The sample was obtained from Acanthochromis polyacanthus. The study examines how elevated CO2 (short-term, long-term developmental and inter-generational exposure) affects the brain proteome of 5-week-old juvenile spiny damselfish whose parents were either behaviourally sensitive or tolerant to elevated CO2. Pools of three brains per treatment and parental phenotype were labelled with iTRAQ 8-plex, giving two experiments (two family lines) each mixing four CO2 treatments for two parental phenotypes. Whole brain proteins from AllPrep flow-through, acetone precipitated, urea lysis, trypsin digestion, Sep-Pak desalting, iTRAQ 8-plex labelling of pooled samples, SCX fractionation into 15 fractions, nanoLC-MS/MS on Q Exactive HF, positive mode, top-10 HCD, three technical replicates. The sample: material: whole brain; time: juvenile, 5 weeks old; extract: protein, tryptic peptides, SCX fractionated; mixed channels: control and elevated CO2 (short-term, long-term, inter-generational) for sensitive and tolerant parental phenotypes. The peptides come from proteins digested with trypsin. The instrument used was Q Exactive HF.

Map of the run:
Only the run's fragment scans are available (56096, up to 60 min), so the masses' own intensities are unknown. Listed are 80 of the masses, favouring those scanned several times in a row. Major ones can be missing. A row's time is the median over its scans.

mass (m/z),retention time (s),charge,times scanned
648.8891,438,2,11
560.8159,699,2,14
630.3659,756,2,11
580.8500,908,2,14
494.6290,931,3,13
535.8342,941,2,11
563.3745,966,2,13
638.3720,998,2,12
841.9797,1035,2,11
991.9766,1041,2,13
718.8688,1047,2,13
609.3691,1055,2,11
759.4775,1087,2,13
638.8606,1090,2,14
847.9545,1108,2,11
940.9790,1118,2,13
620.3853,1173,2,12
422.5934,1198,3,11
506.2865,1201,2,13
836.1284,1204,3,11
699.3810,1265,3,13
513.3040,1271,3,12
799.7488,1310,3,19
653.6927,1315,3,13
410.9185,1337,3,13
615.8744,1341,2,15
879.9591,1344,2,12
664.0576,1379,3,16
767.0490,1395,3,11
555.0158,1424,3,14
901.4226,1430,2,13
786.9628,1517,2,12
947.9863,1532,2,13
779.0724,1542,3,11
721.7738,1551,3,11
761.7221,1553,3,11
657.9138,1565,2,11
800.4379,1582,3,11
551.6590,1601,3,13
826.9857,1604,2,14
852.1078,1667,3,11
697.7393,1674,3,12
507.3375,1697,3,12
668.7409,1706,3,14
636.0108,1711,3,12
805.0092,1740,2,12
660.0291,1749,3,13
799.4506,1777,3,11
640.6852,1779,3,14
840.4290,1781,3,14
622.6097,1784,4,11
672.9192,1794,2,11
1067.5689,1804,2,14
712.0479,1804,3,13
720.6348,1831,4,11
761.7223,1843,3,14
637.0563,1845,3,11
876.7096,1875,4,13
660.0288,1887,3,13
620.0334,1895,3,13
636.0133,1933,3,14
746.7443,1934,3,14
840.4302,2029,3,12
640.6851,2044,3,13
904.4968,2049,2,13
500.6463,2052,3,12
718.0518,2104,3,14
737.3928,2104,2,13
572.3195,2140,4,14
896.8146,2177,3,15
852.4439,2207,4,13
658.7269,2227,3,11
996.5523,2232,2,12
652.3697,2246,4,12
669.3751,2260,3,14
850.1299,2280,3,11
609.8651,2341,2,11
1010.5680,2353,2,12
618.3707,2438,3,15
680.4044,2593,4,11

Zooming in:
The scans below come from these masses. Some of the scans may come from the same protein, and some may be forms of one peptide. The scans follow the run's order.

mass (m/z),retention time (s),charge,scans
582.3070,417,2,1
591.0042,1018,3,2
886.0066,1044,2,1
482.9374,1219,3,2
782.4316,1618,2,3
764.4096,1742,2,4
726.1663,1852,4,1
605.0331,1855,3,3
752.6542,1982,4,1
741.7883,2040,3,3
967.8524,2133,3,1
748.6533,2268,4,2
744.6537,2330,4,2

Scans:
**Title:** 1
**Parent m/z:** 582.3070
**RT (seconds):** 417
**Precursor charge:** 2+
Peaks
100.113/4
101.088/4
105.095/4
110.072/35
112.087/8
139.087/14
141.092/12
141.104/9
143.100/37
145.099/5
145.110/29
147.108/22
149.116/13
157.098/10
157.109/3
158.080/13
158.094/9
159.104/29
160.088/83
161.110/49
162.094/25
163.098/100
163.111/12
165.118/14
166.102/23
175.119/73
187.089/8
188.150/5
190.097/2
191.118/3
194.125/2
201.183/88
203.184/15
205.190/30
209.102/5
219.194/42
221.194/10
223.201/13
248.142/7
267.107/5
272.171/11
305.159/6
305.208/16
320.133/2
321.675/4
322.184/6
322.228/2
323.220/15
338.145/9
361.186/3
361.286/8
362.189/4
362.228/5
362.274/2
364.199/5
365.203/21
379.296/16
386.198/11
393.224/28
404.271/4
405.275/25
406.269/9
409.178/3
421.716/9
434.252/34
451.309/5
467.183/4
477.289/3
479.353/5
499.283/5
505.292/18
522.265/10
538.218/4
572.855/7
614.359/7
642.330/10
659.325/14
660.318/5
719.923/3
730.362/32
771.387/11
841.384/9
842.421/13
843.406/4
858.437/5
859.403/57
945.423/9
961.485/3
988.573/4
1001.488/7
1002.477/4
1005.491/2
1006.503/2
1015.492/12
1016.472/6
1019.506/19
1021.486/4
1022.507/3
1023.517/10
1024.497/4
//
Peaks accounted for: [(175.119, "y1 +R"), (322.184, "y2 +F"), (393.224, "y3 +A"), (522.265, "y4 +E"), (659.325, "y5 +H"), (730.362, "y6 +A"), (434.252, "b1 +[iTRAQ8plex]-E"), (505.292, "b2 +A"), (771.387, "b4 +HE"), (386.198, "b4(2+)"), (842.421, "b5 +A"), (421.716, "b5(2+)"), (157.109, "y1-H2O"), (158.094, "y1-NH3"), (305.159, "y2-NH3"), (477.289, "a2"), (614.359, "a3"), (320.133, "AHE-H2O internal"), (338.145, "AHE internal"), (409.178, "AHEA internal"), (110.072, "H immonium"), (112.087, "R-NH3 immonium")]
Assignment: [iTRAQ8plex]-EAHEAFR
Estimated probability: 0.99
Source protein: Spectrin alpha chain, non-erythrocytic 1 (A0A3Q1EVZ1)

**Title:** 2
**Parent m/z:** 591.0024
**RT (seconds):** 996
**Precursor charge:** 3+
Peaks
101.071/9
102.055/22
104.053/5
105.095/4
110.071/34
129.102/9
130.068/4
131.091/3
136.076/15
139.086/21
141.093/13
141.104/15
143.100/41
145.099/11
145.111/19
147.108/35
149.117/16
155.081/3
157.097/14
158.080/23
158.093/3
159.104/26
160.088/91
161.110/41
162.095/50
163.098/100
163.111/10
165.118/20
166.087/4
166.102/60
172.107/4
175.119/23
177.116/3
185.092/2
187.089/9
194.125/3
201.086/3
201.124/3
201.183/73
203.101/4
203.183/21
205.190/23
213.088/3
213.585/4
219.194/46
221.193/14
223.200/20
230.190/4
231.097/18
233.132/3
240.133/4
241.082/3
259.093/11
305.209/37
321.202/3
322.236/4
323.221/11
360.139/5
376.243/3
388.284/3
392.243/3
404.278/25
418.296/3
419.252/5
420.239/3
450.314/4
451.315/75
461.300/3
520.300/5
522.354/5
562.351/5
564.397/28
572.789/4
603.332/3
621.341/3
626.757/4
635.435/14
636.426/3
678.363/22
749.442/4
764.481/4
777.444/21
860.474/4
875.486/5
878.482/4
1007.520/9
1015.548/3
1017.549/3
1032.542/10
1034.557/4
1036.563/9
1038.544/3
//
Peaks accounted for: [(451.315, "y1 +K[iTRAQ8plex]"), (564.397, "y2 +L"), (635.435, "y3 +A"), (764.481, "y4 +E"), (419.252, "b1 +[iTRAQ8plex]-N"), (520.300, "b2 +T"), (621.341, "b3 +T"), (678.363, "b4 +G"), (878.482, "b6 +VT"), (1007.520, "b7 +E"), (603.332, "b3-H2O"), (860.474, "b6-H2O"), (102.055, "E immonium"), (305.209, "tag ion")]
Assignment: [iTRAQ8plex]-NTTGVTEEALK[iTRAQ8plex]
Estimated probability: 0.90
Source protein: Spectrin alpha chain, non-erythrocytic 1 (A0A3Q1EVZ1)

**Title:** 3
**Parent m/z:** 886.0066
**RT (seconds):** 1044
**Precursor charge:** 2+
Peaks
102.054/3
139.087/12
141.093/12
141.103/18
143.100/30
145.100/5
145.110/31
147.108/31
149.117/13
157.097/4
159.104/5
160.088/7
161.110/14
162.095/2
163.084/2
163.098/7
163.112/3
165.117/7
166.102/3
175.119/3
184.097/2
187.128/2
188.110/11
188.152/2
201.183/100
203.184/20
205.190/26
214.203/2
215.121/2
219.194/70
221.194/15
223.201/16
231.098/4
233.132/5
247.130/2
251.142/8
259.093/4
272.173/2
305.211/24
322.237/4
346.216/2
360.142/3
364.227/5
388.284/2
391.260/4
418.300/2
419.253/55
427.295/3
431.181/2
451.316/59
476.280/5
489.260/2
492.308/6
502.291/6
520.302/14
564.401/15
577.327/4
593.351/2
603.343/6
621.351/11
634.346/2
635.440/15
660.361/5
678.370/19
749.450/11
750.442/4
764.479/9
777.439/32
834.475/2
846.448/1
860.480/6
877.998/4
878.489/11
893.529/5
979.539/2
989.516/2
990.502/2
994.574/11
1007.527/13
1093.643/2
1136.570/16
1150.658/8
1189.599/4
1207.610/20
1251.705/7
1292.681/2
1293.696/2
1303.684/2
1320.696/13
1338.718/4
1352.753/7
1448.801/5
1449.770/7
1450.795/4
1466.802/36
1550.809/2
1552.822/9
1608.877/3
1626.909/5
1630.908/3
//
The same neutral mass as scan 2, at another charge. Shared peaks include scan 2's b3, b4, b6, b7, y1, y2, y3 and y4.
Peaks accounted for: [(451.316, "y1 +K[iTRAQ8plex]"), (564.401, "y2 +L"), (635.440, "y3 +A"), (764.479, "y4 +E"), (893.529, "y5 +E"), (994.574, "y6 +T"), (1093.643, "y7 +V"), (1150.658, "y8 +G"), (1251.705, "y9 +T"), (1352.753, "y10 +T"), (419.253, "b1 +[iTRAQ8plex]-N"), (520.302, "b2 +T"), (621.351, "b3 +T"), (678.370, "b4 +G"), (777.439, "b5 +V"), (878.489, "b6 +T"), (1007.527, "b7 +E"), (1136.570, "b8 +E"), (1207.610, "b9 +A"), (1320.696, "b10 +L"), (502.291, "b2-H2O"), (603.343, "b3-H2O"), (660.361, "b4-H2O"), (860.480, "b6-H2O"), (989.516, "b7-H2O"), (990.502, "b7-NH3"), (1189.599, "b9-H2O"), (391.260, "a1"), (492.308, "a2"), (593.351, "a3"), (979.539, "a7"), (360.142, "TEE internal"), (102.054, "E immonium"), (305.211, "tag ion")]
Assignment: [iTRAQ8plex]-NTTGVTEEALK[iTRAQ8plex]
Estimated probability: 0.99
Source protein: Spectrin alpha chain, non-erythrocytic 1 (A0A3Q1EVZ1)

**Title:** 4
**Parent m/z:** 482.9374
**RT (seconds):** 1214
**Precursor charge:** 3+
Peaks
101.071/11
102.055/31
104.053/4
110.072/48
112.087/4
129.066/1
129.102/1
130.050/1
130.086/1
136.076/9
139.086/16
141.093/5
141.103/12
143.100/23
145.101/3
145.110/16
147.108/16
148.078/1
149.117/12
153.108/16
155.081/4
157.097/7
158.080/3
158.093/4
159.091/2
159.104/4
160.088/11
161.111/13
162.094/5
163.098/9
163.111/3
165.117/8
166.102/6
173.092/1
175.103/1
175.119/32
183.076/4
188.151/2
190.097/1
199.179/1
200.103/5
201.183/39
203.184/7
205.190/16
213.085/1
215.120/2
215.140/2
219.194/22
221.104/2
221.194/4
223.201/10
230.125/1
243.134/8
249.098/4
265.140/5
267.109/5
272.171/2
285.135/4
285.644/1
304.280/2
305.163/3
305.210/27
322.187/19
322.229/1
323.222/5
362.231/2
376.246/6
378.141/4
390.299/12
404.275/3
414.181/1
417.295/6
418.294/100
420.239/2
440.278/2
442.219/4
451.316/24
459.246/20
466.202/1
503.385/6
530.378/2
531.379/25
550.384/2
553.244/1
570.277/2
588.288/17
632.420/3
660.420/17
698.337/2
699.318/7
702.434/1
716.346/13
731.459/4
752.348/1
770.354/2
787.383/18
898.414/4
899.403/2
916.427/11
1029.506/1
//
Peaks accounted for: [(175.119, "y1 +R"), (322.187, "y2 +F"), (459.246, "y3 +H"), (230.125, "y3(2+)"), (588.288, "y4 +E"), (716.346, "y5 +Q"), (787.383, "y6 +A"), (916.427, "y7 +E"), (1029.506, "y8 +L"), (418.294, "b1 +[iTRAQ8plex]-L"), (531.379, "b2 +L"), (660.420, "b3 +E"), (731.459, "b4 +A"), (158.093, "y1-NH3"), (305.163, "y2-NH3"), (442.219, "y3-NH3"), (570.277, "y4-H2O"), (285.644, "y4-H2O(2+)"), (698.337, "y5-H2O"), (699.318, "y5-NH3"), (770.354, "y6-NH3"), (898.414, "y7-H2O"), (899.403, "y7-NH3"), (390.299, "a1"), (503.385, "a2"), (632.420, "a3"), (200.103, "AQ internal"), (215.140, "LE-CO internal"), (243.134, "LE internal"), (249.098, "EH-H2O internal"), (267.109, "EH internal"), (285.135, "HF internal"), (466.202, "AQEH internal"), (101.071, "Q immonium"), (102.055, "E immonium"), (110.072, "H immonium"), (112.087, "R-NH3 immonium"), (305.210, "tag ion")]
Assignment: [iTRAQ8plex]-LLEAQEHFR
Estimated probability: 0.99
Source protein: Spectrin alpha chain, non-erythrocytic 1 (A0A3Q1EVZ1)

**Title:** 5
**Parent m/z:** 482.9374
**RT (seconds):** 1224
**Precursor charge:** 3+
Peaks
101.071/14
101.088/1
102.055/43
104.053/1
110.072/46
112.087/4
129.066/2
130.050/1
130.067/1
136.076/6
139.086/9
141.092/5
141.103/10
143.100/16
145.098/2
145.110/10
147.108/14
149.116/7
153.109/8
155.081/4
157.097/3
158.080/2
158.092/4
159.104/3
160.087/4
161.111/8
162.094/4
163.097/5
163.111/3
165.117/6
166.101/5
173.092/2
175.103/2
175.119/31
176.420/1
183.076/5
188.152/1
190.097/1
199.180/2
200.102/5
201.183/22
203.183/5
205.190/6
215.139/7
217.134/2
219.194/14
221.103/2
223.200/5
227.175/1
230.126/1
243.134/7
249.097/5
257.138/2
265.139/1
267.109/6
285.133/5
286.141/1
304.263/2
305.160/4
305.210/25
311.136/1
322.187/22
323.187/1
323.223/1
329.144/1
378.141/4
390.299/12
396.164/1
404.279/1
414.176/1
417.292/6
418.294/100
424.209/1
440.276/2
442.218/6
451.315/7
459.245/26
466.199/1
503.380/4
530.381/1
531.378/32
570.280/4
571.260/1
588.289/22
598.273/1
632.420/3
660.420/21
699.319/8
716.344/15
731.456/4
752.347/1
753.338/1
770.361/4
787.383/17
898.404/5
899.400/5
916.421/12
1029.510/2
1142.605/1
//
The same precursor as scan 4 and at about the same time. The peaks in common include scan 4's y2, y3, y3(2+), y4, y5, y6, y7 and y8.
Peaks accounted for: [(175.119, "y1 +R"), (322.187, "y2 +F"), (459.245, "y3 +H"), (230.126, "y3(2+)"), (588.289, "y4 +E"), (716.344, "y5 +Q"), (787.383, "y6 +A"), (916.421, "y7 +E"), (1029.510, "y8 +L"), (418.294, "b1 +[iTRAQ8plex]-L"), (531.378, "b2 +L"), (660.420, "b3 +E"), (731.456, "b4 +A"), (158.092, "y1-NH3"), (305.160, "y2-NH3"), (442.218, "y3-NH3"), (570.280, "y4-H2O"), (571.260, "y4-NH3"), (699.319, "y5-NH3"), (770.361, "y6-NH3"), (898.404, "y7-H2O"), (899.400, "y7-NH3"), (390.299, "a1"), (503.380, "a2"), (632.420, "a3"), (200.102, "AQ internal"), (215.139, "LE-CO internal"), (243.134, "LE internal"), (249.097, "EH-H2O internal"), (257.138, "HF-CO internal"), (267.109, "EH internal"), (285.133, "HF internal"), (311.136, "EAQ-H2O internal"), (329.144, "EAQ internal"), (396.164, "EHF-H2O internal"), (414.176, "EHF internal"), (101.071, "Q immonium"), (102.055, "E immonium"), (110.072, "H immonium"), (112.087, "R-NH3 immonium"), (305.210, "tag ion")]
Assignment: [iTRAQ8plex]-LLEAQEHFR
Estimated probability: 0.99
Source protein: Spectrin alpha chain, non-erythrocytic 1 (A0A3Q1EVZ1)

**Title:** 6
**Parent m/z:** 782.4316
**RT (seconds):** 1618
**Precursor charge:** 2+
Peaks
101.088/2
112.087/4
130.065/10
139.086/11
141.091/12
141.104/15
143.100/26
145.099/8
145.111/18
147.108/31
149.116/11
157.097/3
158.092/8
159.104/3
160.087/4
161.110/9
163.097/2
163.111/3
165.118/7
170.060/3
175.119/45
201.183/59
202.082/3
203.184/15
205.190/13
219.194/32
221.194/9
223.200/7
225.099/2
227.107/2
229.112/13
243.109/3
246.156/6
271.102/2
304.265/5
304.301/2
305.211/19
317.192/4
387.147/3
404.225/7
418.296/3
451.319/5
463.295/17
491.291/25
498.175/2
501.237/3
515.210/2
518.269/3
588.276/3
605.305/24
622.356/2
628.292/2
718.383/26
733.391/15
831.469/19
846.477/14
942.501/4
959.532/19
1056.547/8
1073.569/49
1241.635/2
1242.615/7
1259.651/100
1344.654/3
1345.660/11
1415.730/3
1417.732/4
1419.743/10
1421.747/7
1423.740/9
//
Peaks accounted for: [(175.119, "y1 +R"), (246.156, "y2 +A"), (317.192, "y3 +A"), (404.225, "y4 +S"), (518.269, "y5 +N"), (605.305, "y6 +S"), (718.383, "y7 +L"), (831.469, "y8 +L"), (959.532, "y9 +Q"), (1073.569, "y10 +N"), (491.291, "b1 +[iTRAQ8plex]-W"), (733.391, "b3 +NQ"), (846.477, "b4 +L"), (158.092, "y1-NH3"), (501.237, "y5-NH3"), (588.276, "y6-NH3"), (942.501, "y9-NH3"), (1056.547, "y10-NH3"), (463.295, "a1"), (112.087, "R-NH3 immonium"), (305.211, "tag ion")]
Assignment: [iTRAQ8plex]-WNQLLSNSAAR
Estimated probability: 0.99
Source protein: Spectrin alpha chain, non-erythrocytic 1 (A0A3Q1EVZ1)

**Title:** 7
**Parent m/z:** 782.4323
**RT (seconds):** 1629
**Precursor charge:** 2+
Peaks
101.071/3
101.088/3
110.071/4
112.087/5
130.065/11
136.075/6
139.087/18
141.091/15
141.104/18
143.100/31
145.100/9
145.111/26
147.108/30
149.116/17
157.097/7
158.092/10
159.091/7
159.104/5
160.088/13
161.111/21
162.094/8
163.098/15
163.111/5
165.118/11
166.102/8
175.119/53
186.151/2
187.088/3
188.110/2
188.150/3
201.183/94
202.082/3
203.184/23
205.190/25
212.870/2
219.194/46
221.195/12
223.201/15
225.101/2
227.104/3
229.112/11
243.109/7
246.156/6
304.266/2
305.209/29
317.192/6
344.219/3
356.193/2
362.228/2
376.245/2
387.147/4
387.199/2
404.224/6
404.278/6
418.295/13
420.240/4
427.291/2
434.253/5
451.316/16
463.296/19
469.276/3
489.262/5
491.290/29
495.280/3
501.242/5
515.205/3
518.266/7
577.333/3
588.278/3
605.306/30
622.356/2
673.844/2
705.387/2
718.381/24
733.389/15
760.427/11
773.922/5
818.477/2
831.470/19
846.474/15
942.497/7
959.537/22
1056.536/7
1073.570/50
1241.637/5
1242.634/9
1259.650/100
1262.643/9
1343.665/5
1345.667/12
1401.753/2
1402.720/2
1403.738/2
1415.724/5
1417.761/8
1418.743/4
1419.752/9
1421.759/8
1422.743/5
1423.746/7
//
The same precursor as scan 6 and at about the same time. Shared peaks include scan 6's y3, y4, y5, y6, y7, y8, y9 and y10.
Peaks accounted for: [(175.119, "y1 +R"), (246.156, "y2 +A"), (317.192, "y3 +A"), (404.224, "y4 +S"), (518.266, "y5 +N"), (605.306, "y6 +S"), (718.381, "y7 +L"), (831.470, "y8 +L"), (959.537, "y9 +Q"), (1073.570, "y10 +N"), (491.290, "b1 +[iTRAQ8plex]-W"), (733.389, "b3 +NQ"), (846.474, "b4 +L"), (158.092, "y1-NH3"), (387.199, "y4-NH3"), (501.242, "y5-NH3"), (588.278, "y6-NH3"), (942.497, "y9-NH3"), (1056.536, "y10-NH3"), (463.296, "a1"), (577.333, "a2"), (705.387, "a3"), (818.477, "a4"), (773.922, "precursor-NH3(2+)"), (356.193, "NQL internal"), (469.276, "NQLL internal"), (101.071, "Q immonium"), (112.087, "R-NH3 immonium"), (159.091, "W immonium"), (305.209, "tag ion")]
Assignment: [iTRAQ8plex]-WNQLLSNSAAR
Estimated probability: 0.99
Source protein: Spectrin alpha chain, non-erythrocytic 1 (A0A3Q1EVZ1)

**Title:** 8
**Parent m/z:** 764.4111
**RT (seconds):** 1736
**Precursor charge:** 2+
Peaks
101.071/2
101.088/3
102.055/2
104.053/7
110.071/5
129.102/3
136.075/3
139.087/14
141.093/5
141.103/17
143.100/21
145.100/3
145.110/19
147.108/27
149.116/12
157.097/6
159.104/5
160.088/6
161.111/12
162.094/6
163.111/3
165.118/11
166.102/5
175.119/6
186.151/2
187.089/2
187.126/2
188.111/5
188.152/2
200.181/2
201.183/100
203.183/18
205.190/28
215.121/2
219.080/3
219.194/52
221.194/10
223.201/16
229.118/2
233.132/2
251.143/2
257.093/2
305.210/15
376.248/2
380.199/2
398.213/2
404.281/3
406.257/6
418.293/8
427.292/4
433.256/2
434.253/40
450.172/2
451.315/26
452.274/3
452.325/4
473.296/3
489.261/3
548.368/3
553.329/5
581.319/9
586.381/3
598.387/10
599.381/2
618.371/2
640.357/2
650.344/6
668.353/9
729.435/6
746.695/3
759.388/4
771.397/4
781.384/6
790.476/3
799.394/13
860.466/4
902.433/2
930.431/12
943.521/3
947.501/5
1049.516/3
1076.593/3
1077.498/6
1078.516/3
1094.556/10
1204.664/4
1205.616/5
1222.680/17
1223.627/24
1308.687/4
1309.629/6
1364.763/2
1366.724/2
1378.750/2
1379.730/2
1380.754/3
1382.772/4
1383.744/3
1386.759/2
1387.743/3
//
Peaks accounted for: [(451.315, "y1 +K[iTRAQ8plex]"), (598.387, "y2 +F"), (729.435, "y3 +M"), (860.466, "y4 +M"), (947.501, "y5 +S"), (1094.556, "y6 +F"), (434.253, "b1 +[iTRAQ8plex]-E"), (581.319, "b2 +F"), (668.353, "b3 +S"), (799.394, "b4 +M"), (930.431, "b5 +M"), (1077.498, "b6 +F"), (650.344, "b3-H2O"), (781.384, "b4-H2O"), (406.257, "a1"), (553.329, "a2"), (640.357, "a3"), (771.397, "a4"), (902.433, "a5"), (102.055, "E immonium"), (104.053, "M immonium"), (305.210, "tag ion")]
Assignment: [iTRAQ8plex]-EFSMMFK[iTRAQ8plex]
Estimated probability: 0.99
Source protein: Spectrin alpha chain, non-erythrocytic 1 (A0A3Q1EVZ1)

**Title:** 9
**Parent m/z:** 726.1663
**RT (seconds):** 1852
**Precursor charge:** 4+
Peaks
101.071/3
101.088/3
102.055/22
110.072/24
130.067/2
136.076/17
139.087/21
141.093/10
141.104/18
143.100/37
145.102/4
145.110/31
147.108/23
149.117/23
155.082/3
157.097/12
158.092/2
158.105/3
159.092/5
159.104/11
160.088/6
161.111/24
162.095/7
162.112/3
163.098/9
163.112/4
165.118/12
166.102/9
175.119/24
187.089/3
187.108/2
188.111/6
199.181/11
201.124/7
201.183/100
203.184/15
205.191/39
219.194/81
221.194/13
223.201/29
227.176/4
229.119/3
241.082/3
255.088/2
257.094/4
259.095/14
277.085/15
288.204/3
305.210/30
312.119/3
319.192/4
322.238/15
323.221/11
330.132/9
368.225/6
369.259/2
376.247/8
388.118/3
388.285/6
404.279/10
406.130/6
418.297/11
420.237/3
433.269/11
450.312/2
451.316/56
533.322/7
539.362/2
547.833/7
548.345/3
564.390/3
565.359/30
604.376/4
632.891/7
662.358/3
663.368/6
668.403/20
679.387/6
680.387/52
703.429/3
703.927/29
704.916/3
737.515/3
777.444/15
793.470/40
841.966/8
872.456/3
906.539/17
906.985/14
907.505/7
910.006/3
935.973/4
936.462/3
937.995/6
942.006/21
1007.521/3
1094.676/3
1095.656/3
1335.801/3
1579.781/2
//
Peaks accounted for: [(451.316, "y1 +K[iTRAQ8plex]"), (565.359, "y2 +N"), (680.387, "y3 +D"), (793.470, "y4 +L"), (737.515, "b1 +[iTRAQ8plex]-K[iTRAQ8plex]"), (369.259, "b1(2+)"), (1094.676, "b4 +IED"), (547.833, "b4(2+)"), (604.376, "b5(2+) +L"), (632.891, "b6(2+) +G"), (1335.801, "b7 +A"), (668.403, "b7(2+)"), (703.927, "b8(2+) +A"), (777.444, "b9(2+) +M[Oxidation]"), (841.966, "b10(2+) +E"), (942.006, "b12(2+) +EA"), (663.368, "y3-NH3"), (388.118, "M[Oxidation]EE-H2O internal"), (406.130, "M[Oxidation]EE internal"), (102.055, "E immonium"), (305.210, "tag ion")]
Assignment: [iTRAQ8plex]-K[iTRAQ8plex]IEDLGAAM[Oxidation]EEALILDNK[iTRAQ8plex]
Estimated probability: 0.99
Source protein: Spectrin alpha chain, non-erythrocytic 1 (A0A3Q1EVZ1)

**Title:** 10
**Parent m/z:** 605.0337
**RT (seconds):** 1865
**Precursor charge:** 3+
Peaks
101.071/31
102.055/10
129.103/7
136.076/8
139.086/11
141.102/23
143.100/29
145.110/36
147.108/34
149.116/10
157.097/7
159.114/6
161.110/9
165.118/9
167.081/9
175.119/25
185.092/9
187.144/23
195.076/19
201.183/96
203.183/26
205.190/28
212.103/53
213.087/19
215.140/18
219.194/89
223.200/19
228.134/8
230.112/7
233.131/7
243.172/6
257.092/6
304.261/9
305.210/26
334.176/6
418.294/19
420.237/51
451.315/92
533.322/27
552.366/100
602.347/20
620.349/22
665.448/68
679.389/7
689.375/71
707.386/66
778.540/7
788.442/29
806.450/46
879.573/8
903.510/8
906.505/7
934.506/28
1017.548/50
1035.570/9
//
Peaks accounted for: [(451.315, "y1 +K[iTRAQ8plex]"), (552.366, "y2 +T"), (665.448, "y3 +L"), (778.540, "y4 +L"), (879.573, "y5 +T"), (420.237, "b1 +[iTRAQ8plex]-D"), (533.322, "b2 +L"), (620.349, "b3 +S"), (707.386, "b4 +S"), (806.450, "b5 +V"), (934.506, "b6 +Q"), (1035.570, "b7 +T"), (602.347, "b3-H2O"), (689.375, "b4-H2O"), (788.442, "b5-H2O"), (1017.548, "b7-H2O"), (679.389, "a4"), (187.144, "TL-CO internal"), (212.103, "QT-H2O internal"), (215.140, "TL internal"), (228.134, "VQ internal"), (230.112, "QT internal"), (101.071, "Q immonium"), (305.210, "tag ion")]
Assignment: [iTRAQ8plex]-DLSSVQTLLTK[iTRAQ8plex]
Estimated probability: 0.99
Source protein: Spectrin alpha chain, non-erythrocytic 1 (A0A3Q1EVZ1)

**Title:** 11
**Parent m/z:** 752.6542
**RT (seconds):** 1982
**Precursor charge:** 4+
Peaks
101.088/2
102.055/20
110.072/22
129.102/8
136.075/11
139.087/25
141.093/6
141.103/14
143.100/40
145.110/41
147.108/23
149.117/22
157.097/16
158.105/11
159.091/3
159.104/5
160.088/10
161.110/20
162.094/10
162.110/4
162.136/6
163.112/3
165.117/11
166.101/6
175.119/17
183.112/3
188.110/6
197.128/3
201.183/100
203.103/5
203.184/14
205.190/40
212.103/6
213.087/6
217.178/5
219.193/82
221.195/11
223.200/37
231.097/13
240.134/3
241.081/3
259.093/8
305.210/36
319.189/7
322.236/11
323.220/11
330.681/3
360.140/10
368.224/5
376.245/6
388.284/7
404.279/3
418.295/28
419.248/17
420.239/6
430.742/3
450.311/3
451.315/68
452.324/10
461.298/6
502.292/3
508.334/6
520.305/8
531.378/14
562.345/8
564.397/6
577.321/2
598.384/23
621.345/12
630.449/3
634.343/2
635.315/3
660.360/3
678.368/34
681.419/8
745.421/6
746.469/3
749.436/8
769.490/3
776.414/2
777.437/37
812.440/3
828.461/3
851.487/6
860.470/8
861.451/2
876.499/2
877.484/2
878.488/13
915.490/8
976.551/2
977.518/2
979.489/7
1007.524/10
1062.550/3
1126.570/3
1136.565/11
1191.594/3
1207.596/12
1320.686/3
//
Against scan 3, this peptide measures about 1236.59 Da heavier. Recurring here: scan 3's b4, b5, b6, b7, b8, b9, b10 and y1.
Peaks accounted for: [(451.315, "y1 +K[iTRAQ8plex]"), (598.384, "y2 +F"), (745.421, "y3 +M[Oxidation]"), (979.489, "y5 +SM[Oxidation]"), (1126.570, "y6 +F"), (419.248, "b1 +[iTRAQ8plex]-N"), (520.305, "b2 +T"), (621.345, "b3 +T"), (678.368, "b4 +G"), (777.437, "b5 +V"), (878.488, "b6 +T"), (1007.524, "b7 +E"), (1136.565, "b8 +E"), (1207.596, "b9 +A"), (1320.686, "b10 +L"), (681.419, "y3-CH4SO"), (915.490, "y5-CH4SO"), (1062.550, "y6-CH4SO"), (1191.594, "y7-CH4SO"), (502.292, "b2-H2O"), (660.360, "b4-H2O"), (860.470, "b6-H2O"), (861.451, "b6-NH3"), (749.436, "a5"), (360.140, "TEE internal"), (746.469, "EALK[iTRAQ8plex] internal"), (102.055, "E immonium"), (305.210, "tag ion")]
Assignment: [iTRAQ8plex]-NTTGVTEEALK[iTRAQ8plex]EFSM[Oxidation]M[Oxidation]FK[iTRAQ8plex]
Estimated probability: 0.99
Source protein: Spectrin alpha chain, non-erythrocytic 1 (A0A3Q1EVZ1)

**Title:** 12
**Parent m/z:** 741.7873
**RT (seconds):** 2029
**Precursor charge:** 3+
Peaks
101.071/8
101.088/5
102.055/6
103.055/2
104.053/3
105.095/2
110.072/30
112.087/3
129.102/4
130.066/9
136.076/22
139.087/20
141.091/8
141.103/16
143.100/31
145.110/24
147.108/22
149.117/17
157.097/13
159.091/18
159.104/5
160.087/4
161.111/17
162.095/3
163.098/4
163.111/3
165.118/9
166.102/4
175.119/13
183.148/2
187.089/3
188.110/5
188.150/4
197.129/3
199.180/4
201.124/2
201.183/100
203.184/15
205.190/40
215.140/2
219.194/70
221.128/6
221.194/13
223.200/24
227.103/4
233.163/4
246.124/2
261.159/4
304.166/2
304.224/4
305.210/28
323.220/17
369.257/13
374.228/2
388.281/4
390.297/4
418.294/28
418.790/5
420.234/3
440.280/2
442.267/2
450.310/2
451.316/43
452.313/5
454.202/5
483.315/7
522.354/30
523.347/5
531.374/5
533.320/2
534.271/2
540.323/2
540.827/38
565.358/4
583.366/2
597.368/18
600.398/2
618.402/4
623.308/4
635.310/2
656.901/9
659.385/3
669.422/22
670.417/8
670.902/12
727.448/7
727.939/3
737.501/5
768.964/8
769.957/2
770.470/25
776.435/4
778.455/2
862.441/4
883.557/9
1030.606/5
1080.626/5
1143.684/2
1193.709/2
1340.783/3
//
Peaks accounted for: [(451.316, "y1 +K[iTRAQ8plex]"), (522.354, "y2 +A"), (669.422, "y3 +F"), (770.470, "y4 +T"), (883.557, "y5 +L"), (1030.606, "y6 +F"), (737.501, "b1 +[iTRAQ8plex]-K[iTRAQ8plex]"), (369.257, "b1(2+)"), (418.790, "b2(2+) +V"), (483.315, "b3(2+) +E"), (540.827, "b4(2+) +D"), (597.368, "b5(2+) +L"), (1340.783, "b6 +F"), (670.902, "b6(2+)"), (727.448, "b7(2+) +L"), (768.964, "b8-H2O(2+)"), (102.055, "E immonium"), (305.210, "tag ion")]
Assignment: [iTRAQ8plex]-K[iTRAQ8plex]VEDLFLTFAK[iTRAQ8plex]
Estimated probability: 0.99
Source protein: Spectrin alpha chain, non-erythrocytic 1 (A0A3Q1EVZ1)

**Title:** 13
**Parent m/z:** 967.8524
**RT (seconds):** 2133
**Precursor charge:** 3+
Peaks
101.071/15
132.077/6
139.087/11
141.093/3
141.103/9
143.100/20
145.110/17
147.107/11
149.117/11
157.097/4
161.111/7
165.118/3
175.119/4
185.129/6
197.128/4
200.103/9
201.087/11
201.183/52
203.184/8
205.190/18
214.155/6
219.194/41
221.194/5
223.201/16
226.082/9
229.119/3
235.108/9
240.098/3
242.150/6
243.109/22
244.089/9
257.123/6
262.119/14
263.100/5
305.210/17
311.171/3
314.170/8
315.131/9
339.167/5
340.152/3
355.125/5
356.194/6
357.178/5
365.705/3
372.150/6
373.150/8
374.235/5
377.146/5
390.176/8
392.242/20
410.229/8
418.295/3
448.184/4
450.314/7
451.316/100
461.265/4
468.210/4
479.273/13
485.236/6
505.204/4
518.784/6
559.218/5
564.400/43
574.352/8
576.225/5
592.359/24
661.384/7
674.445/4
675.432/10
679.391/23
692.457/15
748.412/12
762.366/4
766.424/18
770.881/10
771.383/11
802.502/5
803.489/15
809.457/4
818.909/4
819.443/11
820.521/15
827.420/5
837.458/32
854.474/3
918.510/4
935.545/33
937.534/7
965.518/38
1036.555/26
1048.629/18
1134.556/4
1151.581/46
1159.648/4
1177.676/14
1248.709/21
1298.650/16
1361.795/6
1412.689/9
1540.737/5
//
Peaks accounted for: [(451.316, "y1 +K[iTRAQ8plex]"), (564.400, "y2 +I"), (692.457, "y3 +Q"), (820.521, "y4 +Q"), (935.545, "y5 +D"), (1048.629, "y6 +L"), (1177.676, "y7 +E"), (1248.709, "y8 +A"), (1361.795, "y9 +L"), (392.242, "b1 +[iTRAQ8plex]-S"), (479.273, "b2 +S"), (592.359, "b3 +L"), (679.391, "b4 +S"), (766.424, "b5 +S"), (837.458, "b6 +A"), (965.518, "b7 +Q"), (1036.555, "b8 +A"), (1151.581, "b9 +D"), (1298.650, "b10 +F"), (1412.689, "b11 +N"), (1540.737, "b12 +Q"), (674.445, "y3-H2O"), (675.432, "y3-NH3"), (802.502, "y4-H2O"), (803.489, "y4-NH3"), (918.510, "y5-NH3"), (1159.648, "y7-H2O"), (461.265, "b2-H2O"), (574.352, "b3-H2O"), (661.384, "b4-H2O"), (748.412, "b5-H2O"), (819.443, "b6-H2O"), (1134.556, "b9-NH3"), (185.129, "LA internal"), (200.103, "AQ internal"), (201.087, "AE internal"), (214.155, "QL-CO internal"), (229.119, "LD internal"), (235.108, "DF-CO internal"), (242.150, "QL internal"), (243.109, "NQ internal"), (257.123, "QQ internal"), (262.119, "FN internal"), (263.100, "DF internal"), (314.170, "LAE internal"), (315.131, "QAD internal"), (356.194, "NQL internal"), (357.178, "LDQ internal"), (372.150, "DQQ internal"), (377.146, "DFN internal"), (390.176, "FNQ internal"), (448.184, "ADFN internal"), (485.236, "LDQQ internal"), (505.204, "DFNQ internal"), (101.071, "Q immonium"), (305.210, "tag ion")]
Assignment: [iTRAQ8plex]-SSLSSAQADFNQLAELDQQIK[iTRAQ8plex]
Estimated probability: 0.99
Source protein: Spectrin alpha chain, non-erythrocytic 1 (A0A3Q1EVZ1)

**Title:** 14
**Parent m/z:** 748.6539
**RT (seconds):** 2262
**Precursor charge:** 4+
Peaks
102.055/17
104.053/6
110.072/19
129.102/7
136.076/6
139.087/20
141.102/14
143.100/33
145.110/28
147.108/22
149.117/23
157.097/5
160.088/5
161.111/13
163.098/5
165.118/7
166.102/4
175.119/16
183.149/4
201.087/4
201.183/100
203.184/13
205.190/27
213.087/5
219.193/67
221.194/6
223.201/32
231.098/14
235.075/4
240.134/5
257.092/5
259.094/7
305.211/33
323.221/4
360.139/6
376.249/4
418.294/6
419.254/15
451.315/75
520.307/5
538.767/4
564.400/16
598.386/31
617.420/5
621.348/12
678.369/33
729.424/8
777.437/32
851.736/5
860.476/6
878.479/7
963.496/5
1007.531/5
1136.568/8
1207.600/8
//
Against scan 11, the neutral mass is about 16.00 Da lighter. Shared peaks include scan 11's b4, b5, b6, b7, b8, b9, y1 and y2. Shifted by that mass: that scan's y3 to 729.424, y5 to 963.496.
Peaks accounted for: [(451.315, "y1 +K[iTRAQ8plex]"), (598.386, "y2 +F"), (729.424, "y3 +M"), (963.496, "y5 +SM[Oxidation]"), (419.254, "b1 +[iTRAQ8plex]-N"), (621.348, "b3 +TT"), (678.369, "b4 +G"), (777.437, "b5 +V"), (878.479, "b6 +T"), (1007.531, "b7 +E"), (1136.568, "b8 +E"), (1207.600, "b9 +A"), (860.476, "b6-H2O"), (360.139, "TEE internal"), (102.055, "E immonium"), (104.053, "M immonium"), (305.211, "tag ion")]
Assignment: [iTRAQ8plex]-NTTGVTEEALK[iTRAQ8plex]EFSM[Oxidation]MFK[iTRAQ8plex]
Estimated probability: 0.95
Source protein: Spectrin alpha chain, non-erythrocytic 1 (A0A3Q1EVZ1)

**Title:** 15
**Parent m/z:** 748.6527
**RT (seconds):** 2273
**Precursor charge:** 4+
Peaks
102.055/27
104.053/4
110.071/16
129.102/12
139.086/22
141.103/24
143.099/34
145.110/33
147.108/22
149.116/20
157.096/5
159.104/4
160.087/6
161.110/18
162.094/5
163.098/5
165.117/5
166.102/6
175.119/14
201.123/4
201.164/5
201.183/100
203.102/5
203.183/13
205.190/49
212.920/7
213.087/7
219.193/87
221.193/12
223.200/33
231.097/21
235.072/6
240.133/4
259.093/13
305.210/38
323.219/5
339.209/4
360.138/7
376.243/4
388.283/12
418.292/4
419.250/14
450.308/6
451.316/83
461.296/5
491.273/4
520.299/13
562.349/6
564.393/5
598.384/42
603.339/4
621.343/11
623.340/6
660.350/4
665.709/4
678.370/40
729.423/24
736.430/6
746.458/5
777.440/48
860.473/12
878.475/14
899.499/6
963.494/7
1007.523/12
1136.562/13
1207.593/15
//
Same precursor as scan 14 and at about the same time. Recurring here: scan 14's b6, b7, b8, b9, y1, y2, y3 and y5.
Peaks accounted for: [(451.316, "y1 +K[iTRAQ8plex]"), (598.384, "y2 +F"), (729.423, "y3 +M"), (963.494, "y5 +SM[Oxidation]"), (419.250, "b1 +[iTRAQ8plex]-N"), (520.299, "b2 +T"), (621.343, "b3 +T"), (678.370, "b4 +G"), (777.440, "b5 +V"), (878.475, "b6 +T"), (1007.523, "b7 +E"), (1136.562, "b8 +E"), (1207.593, "b9 +A"), (603.339, "b3-H2O"), (660.350, "b4-H2O"), (860.473, "b6-H2O"), (360.138, "TEE internal"), (102.055, "E immonium"), (104.053, "M immonium"), (305.210, "tag ion")]
Assignment: [iTRAQ8plex]-NTTGVTEEALK[iTRAQ8plex]EFSM[Oxidation]MFK[iTRAQ8plex]
Estimated probability: 0.95
Source protein: Spectrin alpha chain, non-erythrocytic 1 (A0A3Q1EVZ1)

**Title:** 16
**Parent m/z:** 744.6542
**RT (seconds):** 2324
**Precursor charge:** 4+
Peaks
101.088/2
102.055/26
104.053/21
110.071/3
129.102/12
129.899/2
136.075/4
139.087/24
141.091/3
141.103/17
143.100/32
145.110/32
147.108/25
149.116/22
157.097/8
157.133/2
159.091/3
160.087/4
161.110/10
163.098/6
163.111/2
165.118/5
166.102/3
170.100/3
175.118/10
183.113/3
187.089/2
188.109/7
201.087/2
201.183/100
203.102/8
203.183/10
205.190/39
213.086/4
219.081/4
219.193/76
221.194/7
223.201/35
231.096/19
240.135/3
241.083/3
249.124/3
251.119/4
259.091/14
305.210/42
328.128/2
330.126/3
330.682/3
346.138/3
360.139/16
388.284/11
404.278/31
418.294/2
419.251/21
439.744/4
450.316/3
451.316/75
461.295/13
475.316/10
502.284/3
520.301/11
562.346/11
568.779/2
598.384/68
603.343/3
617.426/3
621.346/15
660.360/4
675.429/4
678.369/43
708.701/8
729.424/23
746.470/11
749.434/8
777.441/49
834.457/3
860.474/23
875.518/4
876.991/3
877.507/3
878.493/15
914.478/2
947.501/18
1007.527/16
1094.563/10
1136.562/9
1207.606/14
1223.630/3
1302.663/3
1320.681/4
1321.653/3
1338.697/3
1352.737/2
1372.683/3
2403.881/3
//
Relative to scan 15, this peptide measures about 15.99 Da lighter. Recurring here: that scan's b5, b6, b7, b8, b9, y1, y2 and y3. Moved by the same mass: scan 15's y5 to 947.501.
Peaks accounted for: [(451.316, "y1 +K[iTRAQ8plex]"), (598.384, "y2 +F"), (729.424, "y3 +M"), (860.474, "y4 +M"), (947.501, "y5 +S"), (1094.563, "y6 +F"), (1223.630, "y7 +E"), (419.251, "b1 +[iTRAQ8plex]-N"), (520.301, "b2 +T"), (621.346, "b3 +T"), (678.369, "b4 +G"), (777.441, "b5 +V"), (878.493, "b6 +T"), (1007.527, "b7 +E"), (1136.562, "b8 +E"), (1207.606, "b9 +A"), (1320.681, "b10 +L"), (876.991, "b11(2+) +K[iTRAQ8plex]"), (502.284, "b2-H2O"), (603.343, "b3-H2O"), (660.360, "b4-H2O"), (1302.663, "b10-H2O"), (330.126, "EEA internal"), (360.139, "TEE internal"), (617.426, "ALK[iTRAQ8plex] internal"), (675.429, "LK[iTRAQ8plex]E internal"), (746.470, "EALK[iTRAQ8plex] internal"), (102.055, "E immonium"), (104.053, "M immonium"), (305.210, "tag ion")]
Assignment: [iTRAQ8plex]-NTTGVTEEALK[iTRAQ8plex]EFSMMFK[iTRAQ8plex]
Estimated probability: 0.99
Source protein: Spectrin alpha chain, non-erythrocytic 1 (A0A3Q1EVZ1)

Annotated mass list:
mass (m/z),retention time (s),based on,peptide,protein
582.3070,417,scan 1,[iTRAQ8plex]-EAHEAFR,"Spectrin alpha chain, non-erythrocytic 1 (A0A3Q1EVZ1)"
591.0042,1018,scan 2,[iTRAQ8plex]-NTTGVTEEALK[iTRAQ8plex],"Spectrin alpha chain, non-erythrocytic 1 (A0A3Q1EVZ1)"
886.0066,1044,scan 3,[iTRAQ8plex]-NTTGVTEEALK[iTRAQ8plex],"Spectrin alpha chain, non-erythrocytic 1 (A0A3Q1EVZ1)"
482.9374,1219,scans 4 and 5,[iTRAQ8plex]-LLEAQEHFR,"Spectrin alpha chain, non-erythrocytic 1 (A0A3Q1EVZ1)"
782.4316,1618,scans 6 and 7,[iTRAQ8plex]-WNQLLSNSAAR,"Spectrin alpha chain, non-erythrocytic 1 (A0A3Q1EVZ1)"
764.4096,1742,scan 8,[iTRAQ8plex]-EFSMMFK[iTRAQ8plex],"Spectrin alpha chain, non-erythrocytic 1 (A0A3Q1EVZ1)"
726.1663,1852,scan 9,[iTRAQ8plex]-K[iTRAQ8plex]IEDLGAAM[Oxidation]EEALILDNK[iTRAQ8plex],"Spectrin alpha chain, non-erythrocytic 1 (A0A3Q1EVZ1)"
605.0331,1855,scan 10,[iTRAQ8plex]-DLSSVQTLLTK[iTRAQ8plex],"Spectrin alpha chain, non-erythrocytic 1 (A0A3Q1EVZ1)"
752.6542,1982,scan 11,[iTRAQ8plex]-NTTGVTEEALK[iTRAQ8plex]EFSM[Oxidation]M[Oxidation]FK[iTRAQ8plex],"Spectrin alpha chain, non-erythrocytic 1 (A0A3Q1EVZ1)"
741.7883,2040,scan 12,[iTRAQ8plex]-K[iTRAQ8plex]VEDLFLTFAK[iTRAQ8plex],"Spectrin alpha chain, non-erythrocytic 1 (A0A3Q1EVZ1)"
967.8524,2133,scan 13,[iTRAQ8plex]-SSLSSAQADFNQLAELDQQIK[iTRAQ8plex],"Spectrin alpha chain, non-erythrocytic 1 (A0A3Q1EVZ1)"
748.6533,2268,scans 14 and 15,[iTRAQ8plex]-NTTGVTEEALK[iTRAQ8plex]EFSM[Oxidation]MFK[iTRAQ8plex],"Spectrin alpha chain, non-erythrocytic 1 (A0A3Q1EVZ1)"
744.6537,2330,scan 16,[iTRAQ8plex]-NTTGVTEEALK[iTRAQ8plex]EFSMMFK[iTRAQ8plex],"Spectrin alpha chain, non-erythrocytic 1 (A0A3Q1EVZ1)"

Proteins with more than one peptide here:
- Scans 1, 2, 3, 4, 5, 6, 7, 8, 9, 10, 11, 12, 13, 14, 15 and 16: 10 peptides of Spectrin alpha chain, non-erythrocytic 1 (A0A3Q1EVZ1). These scans cover residues 1889-1899, 1947-1957, 1961-1980, 2013-2040, 2140-2157 and 2192-2209 of its 2348 residues.